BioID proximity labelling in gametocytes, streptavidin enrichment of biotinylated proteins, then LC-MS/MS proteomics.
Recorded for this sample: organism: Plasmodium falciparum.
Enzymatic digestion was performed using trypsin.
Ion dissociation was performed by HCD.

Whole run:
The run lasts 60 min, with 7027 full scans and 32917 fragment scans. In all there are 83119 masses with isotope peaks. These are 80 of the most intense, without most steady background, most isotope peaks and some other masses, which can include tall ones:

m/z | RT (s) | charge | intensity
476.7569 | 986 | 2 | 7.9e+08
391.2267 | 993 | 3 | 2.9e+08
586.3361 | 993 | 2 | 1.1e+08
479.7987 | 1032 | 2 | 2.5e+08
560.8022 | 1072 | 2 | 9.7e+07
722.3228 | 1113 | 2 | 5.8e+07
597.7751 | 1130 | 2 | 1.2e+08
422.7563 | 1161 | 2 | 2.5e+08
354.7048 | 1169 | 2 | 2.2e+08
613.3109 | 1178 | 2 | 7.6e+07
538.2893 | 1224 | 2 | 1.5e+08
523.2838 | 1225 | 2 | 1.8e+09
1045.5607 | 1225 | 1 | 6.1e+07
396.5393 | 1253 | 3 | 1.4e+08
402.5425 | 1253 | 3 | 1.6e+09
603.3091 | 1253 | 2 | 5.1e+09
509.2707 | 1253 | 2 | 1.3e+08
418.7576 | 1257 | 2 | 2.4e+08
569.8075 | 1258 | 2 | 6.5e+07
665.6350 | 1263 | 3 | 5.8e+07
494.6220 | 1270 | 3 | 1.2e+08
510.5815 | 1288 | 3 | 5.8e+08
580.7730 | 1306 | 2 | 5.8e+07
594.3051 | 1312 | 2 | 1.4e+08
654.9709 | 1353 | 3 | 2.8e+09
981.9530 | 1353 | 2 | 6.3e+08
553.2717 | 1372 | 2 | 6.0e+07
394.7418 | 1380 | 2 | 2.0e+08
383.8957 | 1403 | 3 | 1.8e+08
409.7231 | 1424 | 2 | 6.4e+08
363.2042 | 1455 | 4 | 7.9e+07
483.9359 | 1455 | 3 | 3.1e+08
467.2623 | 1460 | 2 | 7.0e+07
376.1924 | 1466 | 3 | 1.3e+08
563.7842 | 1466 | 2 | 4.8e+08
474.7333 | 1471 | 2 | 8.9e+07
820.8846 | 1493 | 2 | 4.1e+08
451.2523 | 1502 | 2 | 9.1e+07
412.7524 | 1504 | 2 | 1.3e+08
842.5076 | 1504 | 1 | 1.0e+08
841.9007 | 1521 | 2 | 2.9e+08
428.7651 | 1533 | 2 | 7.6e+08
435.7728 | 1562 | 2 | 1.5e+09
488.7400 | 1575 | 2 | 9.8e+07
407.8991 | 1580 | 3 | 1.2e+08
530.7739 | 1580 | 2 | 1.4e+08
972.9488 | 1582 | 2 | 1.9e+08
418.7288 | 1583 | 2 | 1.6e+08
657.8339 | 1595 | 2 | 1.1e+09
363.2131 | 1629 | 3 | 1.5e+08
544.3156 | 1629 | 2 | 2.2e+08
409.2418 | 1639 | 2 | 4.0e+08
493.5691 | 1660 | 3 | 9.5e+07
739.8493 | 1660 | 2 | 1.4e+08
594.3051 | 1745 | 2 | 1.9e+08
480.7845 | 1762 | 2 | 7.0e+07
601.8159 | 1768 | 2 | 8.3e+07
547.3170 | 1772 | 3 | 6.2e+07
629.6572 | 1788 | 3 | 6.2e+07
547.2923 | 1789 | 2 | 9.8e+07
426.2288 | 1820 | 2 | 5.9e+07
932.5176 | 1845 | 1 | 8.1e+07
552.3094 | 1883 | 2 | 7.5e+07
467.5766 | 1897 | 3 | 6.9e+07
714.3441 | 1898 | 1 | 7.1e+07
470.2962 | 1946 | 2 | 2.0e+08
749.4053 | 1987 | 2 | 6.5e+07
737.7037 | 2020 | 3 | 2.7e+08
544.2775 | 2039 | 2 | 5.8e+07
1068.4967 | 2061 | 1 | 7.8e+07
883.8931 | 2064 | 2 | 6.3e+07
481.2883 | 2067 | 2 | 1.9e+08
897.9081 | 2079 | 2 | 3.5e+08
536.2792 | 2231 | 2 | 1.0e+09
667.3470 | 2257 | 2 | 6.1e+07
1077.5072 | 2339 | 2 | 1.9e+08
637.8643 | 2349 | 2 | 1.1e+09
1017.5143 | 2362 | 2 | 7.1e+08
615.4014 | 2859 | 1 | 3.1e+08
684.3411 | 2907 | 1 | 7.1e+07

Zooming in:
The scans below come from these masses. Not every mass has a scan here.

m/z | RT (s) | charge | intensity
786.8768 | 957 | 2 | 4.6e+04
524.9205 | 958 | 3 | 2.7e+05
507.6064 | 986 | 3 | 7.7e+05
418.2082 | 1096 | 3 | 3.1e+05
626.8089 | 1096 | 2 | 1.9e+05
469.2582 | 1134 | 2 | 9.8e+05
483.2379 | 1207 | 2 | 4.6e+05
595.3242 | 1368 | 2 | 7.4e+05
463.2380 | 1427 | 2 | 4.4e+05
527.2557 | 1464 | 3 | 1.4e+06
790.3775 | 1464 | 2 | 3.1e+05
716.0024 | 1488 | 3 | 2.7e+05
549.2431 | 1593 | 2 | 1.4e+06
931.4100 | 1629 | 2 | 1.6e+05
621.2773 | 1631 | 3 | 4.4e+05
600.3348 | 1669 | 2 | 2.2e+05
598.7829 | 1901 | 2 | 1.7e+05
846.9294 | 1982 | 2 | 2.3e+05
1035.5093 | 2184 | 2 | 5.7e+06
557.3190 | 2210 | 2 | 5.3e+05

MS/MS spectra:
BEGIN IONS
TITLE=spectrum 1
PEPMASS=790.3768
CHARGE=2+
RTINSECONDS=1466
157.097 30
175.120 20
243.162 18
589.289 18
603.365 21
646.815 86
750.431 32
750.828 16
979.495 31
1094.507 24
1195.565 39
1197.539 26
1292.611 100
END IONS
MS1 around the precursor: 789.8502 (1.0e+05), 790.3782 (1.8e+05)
Plausible peptides:
1. GVMPSENDFSNVRK (0.90)
Peak identities:
157.097: b2
589.289: y10-H2O^2
603.365: y5
646.815: y11^2
750.431: y6
979.495: y8
1195.565: y10
1292.611: y11

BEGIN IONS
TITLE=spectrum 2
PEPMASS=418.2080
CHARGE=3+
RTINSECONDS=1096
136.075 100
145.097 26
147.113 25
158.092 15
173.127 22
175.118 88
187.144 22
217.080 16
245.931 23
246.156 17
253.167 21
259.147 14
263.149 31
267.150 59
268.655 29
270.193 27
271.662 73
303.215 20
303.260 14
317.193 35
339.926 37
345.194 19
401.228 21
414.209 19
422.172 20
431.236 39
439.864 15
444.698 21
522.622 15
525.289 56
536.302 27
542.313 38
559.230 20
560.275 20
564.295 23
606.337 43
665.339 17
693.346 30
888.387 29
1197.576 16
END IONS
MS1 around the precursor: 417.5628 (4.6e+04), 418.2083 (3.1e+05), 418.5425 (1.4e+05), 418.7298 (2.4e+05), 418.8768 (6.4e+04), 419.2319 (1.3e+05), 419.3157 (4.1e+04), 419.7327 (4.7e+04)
Plausible peptides:
1. IRMYEENAAR (0.99)
Peak identities:
136.075: immonium Y
158.092: y1-NH3
175.118: y1
246.156: y2
253.167: b2-NH3
270.193: b2
317.193: y3
401.228: b3
414.209: y4-NH3
431.236: y4
536.302: a4
560.275: y5
564.295: b4

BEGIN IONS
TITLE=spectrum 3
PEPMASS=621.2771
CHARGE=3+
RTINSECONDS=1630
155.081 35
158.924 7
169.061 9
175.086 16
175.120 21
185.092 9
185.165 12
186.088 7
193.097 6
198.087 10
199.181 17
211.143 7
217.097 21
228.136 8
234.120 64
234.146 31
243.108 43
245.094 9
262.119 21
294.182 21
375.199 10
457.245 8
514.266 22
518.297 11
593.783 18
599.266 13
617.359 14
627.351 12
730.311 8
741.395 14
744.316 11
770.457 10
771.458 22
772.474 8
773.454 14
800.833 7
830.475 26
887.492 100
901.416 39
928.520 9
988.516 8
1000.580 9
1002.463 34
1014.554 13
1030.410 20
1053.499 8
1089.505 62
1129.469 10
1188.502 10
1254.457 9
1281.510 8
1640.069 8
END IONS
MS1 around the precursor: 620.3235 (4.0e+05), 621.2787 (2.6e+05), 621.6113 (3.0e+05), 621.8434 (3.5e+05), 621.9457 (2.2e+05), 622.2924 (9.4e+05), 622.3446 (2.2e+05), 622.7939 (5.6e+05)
Plausible peptides:
1. NFLGQNGTYHMSYDSK (0.99)
Peak identities:
175.086: y3^2
234.120: a2
234.146: y2
245.094: b2-NH3
262.119: b2
375.199: b3
599.266: y5
730.311: y6
744.316: y13^2
1030.410: y8
1188.502: y10

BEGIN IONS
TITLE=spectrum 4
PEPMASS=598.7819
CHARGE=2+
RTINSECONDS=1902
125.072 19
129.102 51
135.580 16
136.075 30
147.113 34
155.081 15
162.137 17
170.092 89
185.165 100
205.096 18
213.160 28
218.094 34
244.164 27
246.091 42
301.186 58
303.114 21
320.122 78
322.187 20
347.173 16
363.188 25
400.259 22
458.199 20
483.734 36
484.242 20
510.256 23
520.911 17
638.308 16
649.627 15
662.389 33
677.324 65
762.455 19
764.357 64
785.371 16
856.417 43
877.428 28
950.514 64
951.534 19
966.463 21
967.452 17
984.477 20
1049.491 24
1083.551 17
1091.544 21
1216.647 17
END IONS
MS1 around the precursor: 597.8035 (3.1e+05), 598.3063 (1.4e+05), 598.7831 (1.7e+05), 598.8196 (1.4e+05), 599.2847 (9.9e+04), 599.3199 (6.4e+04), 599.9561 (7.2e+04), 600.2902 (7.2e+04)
Plausible peptides:
1. FGDLSPEEFR (0.99)
Peak identities:
205.096: b2
320.122: b3
322.187: y2
677.324: y5
764.357: y6
877.428: y7
1049.491: y9

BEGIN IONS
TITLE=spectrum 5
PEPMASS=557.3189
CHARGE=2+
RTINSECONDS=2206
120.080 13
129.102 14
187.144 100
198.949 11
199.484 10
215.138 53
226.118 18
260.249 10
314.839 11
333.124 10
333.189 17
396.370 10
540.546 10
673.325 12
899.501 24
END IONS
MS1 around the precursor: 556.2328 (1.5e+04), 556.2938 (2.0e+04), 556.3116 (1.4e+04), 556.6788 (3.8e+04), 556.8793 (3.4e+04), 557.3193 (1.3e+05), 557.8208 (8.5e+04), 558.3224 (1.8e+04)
Plausible peptides:
1. TLLLDPQWK (0.75)
Peak identities:
129.102: y1-H2O
187.144: a2
215.138: b2
226.118: int PQ
333.189: y2
673.325: y5
899.501: y7

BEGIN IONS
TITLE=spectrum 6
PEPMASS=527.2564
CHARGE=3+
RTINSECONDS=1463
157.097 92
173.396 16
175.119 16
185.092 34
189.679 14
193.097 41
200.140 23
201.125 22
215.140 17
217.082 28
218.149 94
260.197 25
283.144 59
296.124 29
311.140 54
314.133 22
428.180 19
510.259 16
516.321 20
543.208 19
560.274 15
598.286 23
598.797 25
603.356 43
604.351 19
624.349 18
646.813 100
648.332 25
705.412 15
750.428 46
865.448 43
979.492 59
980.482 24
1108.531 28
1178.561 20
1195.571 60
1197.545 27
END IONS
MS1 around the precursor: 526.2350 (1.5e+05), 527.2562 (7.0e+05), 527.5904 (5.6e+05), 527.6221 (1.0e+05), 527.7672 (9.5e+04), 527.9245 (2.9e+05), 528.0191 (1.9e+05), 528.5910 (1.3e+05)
Same neutral mass as scan 1, at another charge and at about the same time. Recurring here: scan 1's b2, y5, y6, y8, y10 and y11^2.
Plausible peptides:
1. GVMPSENDFSNVRK (0.99)
Peak identities:
157.097: b2
185.092: int PS
217.082: int SE
296.124: int PSE-H2O
314.133: int PSE
516.321: y4
598.286: y10^2
603.356: y5
646.813: y11^2
750.428: y6
865.448: y7
979.492: y8
1108.531: y9
1195.571: y10

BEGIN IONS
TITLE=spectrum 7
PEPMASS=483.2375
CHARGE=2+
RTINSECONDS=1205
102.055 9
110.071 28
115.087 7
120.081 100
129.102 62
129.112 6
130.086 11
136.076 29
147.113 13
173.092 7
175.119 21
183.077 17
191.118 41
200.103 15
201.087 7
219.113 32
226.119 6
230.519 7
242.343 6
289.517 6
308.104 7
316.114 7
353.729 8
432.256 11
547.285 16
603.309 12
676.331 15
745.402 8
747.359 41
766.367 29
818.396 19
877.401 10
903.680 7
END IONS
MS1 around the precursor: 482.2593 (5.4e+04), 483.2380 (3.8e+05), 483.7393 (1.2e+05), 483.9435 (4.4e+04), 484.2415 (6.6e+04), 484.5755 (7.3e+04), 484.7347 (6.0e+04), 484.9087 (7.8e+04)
Plausible peptides:
1. FAAEDVASR (0.99)
Peak identities:
102.055: immonium E
120.081: immonium F
129.112: immonium R
173.092: int AE-CO
175.119: y1
183.077: int AE-H2O
191.118: a2
201.087: int AE
219.113: b2
316.114: int AED
432.256: y4
547.285: y5
676.331: y6
747.359: y7
818.396: y8

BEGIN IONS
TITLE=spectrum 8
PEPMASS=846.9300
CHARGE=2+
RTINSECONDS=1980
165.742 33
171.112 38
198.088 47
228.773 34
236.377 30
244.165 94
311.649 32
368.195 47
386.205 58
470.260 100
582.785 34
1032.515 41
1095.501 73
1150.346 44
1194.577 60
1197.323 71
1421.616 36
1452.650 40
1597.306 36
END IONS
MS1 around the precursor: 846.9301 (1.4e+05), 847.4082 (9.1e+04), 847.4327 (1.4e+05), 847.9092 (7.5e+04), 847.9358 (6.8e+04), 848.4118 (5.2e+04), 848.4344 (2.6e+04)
Plausible peptides:
1. GINTLVTYDM[Oxidation]VPEPK (0.90)
Peak identities:
171.112: b2
244.165: y2
368.195: b4-H2O
386.205: b4
470.260: y4
1095.501: y9
1194.577: y10

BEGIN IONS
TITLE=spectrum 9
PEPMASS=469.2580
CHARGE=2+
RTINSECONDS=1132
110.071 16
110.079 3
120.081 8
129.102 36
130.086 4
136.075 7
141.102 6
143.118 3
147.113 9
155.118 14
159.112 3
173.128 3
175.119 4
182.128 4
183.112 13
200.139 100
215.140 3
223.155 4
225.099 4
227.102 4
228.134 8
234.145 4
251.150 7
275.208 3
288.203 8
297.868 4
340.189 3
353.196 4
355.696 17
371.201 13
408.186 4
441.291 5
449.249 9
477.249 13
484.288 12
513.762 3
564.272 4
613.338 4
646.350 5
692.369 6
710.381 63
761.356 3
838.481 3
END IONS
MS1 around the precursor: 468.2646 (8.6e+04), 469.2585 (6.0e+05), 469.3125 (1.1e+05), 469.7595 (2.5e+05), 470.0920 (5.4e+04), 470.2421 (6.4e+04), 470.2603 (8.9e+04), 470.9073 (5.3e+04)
Plausible peptides:
1. NIPELHSK (0.99)
Peak identities:
110.071: immonium H
129.102: y1-H2O
130.086: y1-NH3
147.113: y1
200.139: a2
223.155: int LH-CO
225.099: int HS
227.102: int PE
228.134: b2
234.145: y2
251.150: int LH
340.189: int IPE
353.196: y3-H2O
355.696: y6^2
371.201: y3
477.249: int PELH
484.288: y4
692.369: y6-H2O
710.381: y6

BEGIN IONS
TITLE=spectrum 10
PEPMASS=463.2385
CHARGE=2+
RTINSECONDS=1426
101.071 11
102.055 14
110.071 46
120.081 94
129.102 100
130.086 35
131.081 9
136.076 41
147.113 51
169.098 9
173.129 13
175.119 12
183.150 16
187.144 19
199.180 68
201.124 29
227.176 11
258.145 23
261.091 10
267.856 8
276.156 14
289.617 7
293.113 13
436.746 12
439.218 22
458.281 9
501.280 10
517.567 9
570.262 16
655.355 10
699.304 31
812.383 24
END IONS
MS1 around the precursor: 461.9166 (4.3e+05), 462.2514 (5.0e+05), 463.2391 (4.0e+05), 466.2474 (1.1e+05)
Plausible peptides:
1. IIEMYEK (0.99)
Peak identities:
102.055: immonium E
129.102: y1-H2O
130.086: y1-NH3
136.076: immonium Y
147.113: y1
199.180: a2
227.176: b2
258.145: y2-H2O
261.091: int EM
276.156: y2
293.113: int YE
439.218: y3
570.262: y4
699.304: y5
812.383: y6

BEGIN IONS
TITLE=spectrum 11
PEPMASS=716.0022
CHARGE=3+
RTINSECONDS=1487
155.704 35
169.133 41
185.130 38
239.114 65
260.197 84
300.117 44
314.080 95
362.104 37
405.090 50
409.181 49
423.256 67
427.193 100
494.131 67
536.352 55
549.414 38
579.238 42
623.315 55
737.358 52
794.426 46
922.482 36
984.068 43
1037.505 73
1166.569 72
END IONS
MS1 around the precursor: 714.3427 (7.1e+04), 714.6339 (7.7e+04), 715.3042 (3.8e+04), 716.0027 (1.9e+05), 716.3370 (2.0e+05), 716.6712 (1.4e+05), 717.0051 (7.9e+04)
Plausible peptides:
1. THSTPVNNEEDQEELYIK (0.99)
Peak identities:
239.114: b2
260.197: y2
409.181: b4-H2O
423.256: y3
427.193: b4
536.352: y4
623.315: b6
737.358: b7
794.426: y6
922.482: y7
1037.505: y8
1166.569: y9

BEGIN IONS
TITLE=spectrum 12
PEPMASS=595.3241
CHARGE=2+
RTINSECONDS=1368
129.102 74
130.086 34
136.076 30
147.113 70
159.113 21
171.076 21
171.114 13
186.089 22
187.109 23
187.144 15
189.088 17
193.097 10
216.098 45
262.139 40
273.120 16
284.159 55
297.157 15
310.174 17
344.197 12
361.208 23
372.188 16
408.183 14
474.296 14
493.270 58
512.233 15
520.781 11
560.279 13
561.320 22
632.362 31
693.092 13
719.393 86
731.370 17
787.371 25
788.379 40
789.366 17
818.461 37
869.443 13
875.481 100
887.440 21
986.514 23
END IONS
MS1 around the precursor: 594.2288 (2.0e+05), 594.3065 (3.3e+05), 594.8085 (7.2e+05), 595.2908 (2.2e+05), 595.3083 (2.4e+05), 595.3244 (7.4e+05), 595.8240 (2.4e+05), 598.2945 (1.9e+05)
Plausible peptides:
1. VSQGVSASLVDK (0.99)
Peak identities:
129.102: y1-H2O
130.086: y1-NH3
147.113: y1
159.113: a2
186.089: int QG
187.109: b2
216.098: int SQ
262.139: y2
273.120: int SQG
297.157: b3-H2O
361.208: y3
372.188: b4
474.296: y4
493.270: y10-H2O^2
561.320: y5
632.362: y6
719.393: y7
818.461: y8
875.481: y9
986.514: y10-NH3

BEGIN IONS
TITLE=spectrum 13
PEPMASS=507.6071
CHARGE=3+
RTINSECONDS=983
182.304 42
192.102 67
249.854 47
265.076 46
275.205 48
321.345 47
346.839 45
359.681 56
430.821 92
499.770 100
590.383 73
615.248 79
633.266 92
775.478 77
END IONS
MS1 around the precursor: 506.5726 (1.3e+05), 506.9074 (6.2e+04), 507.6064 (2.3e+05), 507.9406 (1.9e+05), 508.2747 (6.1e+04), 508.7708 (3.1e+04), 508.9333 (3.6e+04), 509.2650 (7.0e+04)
Plausible peptides:
1. YTHSGSIANTTLKK (0.90)
Peak identities:
275.205: y2
590.383: y5
615.248: b6-H2O
633.266: b6
775.478: y7

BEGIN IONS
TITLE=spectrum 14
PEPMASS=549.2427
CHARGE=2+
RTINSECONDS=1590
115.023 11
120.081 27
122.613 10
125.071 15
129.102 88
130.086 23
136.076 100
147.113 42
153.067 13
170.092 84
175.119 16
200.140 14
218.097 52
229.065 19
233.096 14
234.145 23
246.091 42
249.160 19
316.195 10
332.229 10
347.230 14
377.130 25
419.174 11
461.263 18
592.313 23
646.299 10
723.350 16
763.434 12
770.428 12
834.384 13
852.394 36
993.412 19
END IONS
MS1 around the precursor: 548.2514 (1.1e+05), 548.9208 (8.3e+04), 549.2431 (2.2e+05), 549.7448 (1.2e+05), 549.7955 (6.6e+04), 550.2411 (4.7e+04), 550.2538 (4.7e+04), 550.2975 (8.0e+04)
Plausible peptides:
1. NMEMMNISK (0.99)
Peak identities:
129.102: y1-H2O
130.086: y1-NH3
147.113: y1
218.097: a2
229.065: b2-NH3
234.145: y2
246.091: b2
347.230: y3
377.130: int MMN
592.313: y5
723.350: y6
834.384: y7-H2O
852.394: y7

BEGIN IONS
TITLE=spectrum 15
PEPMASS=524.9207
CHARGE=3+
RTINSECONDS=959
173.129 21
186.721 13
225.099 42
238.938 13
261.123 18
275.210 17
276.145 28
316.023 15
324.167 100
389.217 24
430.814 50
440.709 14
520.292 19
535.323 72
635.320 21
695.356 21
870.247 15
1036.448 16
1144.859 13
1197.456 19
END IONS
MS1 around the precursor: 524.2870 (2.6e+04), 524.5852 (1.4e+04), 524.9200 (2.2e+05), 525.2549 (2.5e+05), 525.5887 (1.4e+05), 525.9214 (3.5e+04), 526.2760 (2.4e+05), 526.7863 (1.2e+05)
Plausible peptides:
1. HSVPVDNEC[Carbamidomethyl]PYKK (0.99)
Peak identities:
225.099: b2
261.123: int PY
275.210: y2
324.167: b3
389.217: int PYK
520.292: b5
535.323: y4
635.320: b6
695.356: y5
1036.448: y8-NH3

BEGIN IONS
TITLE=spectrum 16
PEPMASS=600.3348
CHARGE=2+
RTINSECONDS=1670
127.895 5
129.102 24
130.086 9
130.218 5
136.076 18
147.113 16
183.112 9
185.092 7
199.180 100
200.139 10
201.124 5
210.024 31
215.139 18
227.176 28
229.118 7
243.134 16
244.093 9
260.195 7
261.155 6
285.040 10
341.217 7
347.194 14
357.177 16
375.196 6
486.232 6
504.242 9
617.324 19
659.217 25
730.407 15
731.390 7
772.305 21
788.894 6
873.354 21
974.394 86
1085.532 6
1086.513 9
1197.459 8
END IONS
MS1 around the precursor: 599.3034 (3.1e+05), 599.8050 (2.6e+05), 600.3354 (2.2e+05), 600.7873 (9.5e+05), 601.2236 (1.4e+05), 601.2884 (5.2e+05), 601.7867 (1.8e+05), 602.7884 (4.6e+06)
Plausible peptides:
1. IENLIIENNK (0.99)
Peak identities:
129.102: y1-H2O
130.086: y1-NH3
147.113: y1
215.139: a2
243.134: b2
261.155: y2
341.217: int NLI
357.177: b3
375.196: y3
486.232: y4-H2O
504.242: y4
617.324: y5
730.407: y6

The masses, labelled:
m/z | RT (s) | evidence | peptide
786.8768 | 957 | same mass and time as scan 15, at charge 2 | HSVPVDNEC[Carbamidomethyl]PYKK
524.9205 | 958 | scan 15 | HSVPVDNEC[Carbamidomethyl]PYKK
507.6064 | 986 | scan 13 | YTHSGSIANTTLKK
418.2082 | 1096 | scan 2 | IRMYEENAAR
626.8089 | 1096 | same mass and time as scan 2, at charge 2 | IRMYEENAAR
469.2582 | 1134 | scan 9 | NIPELHSK
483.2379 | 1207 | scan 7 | FAAEDVASR
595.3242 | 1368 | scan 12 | VSQGVSASLVDK
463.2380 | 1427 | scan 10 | IIEMYEK
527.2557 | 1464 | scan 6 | GVMPSENDFSNVRK
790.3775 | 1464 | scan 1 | GVMPSENDFSNVRK
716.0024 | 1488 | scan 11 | THSTPVNNEEDQEELYIK
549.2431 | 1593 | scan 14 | NMEMMNISK
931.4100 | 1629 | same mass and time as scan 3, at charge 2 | NFLGQNGTYHMSYDSK
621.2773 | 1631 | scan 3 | NFLGQNGTYHMSYDSK
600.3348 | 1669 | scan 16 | IENLIIENNK
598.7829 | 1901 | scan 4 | FGDLSPEEFR
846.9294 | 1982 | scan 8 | GINTLVTYDM[Oxidation]VPEPK
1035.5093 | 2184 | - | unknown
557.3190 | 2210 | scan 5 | TLLLDPQWK (uncertain)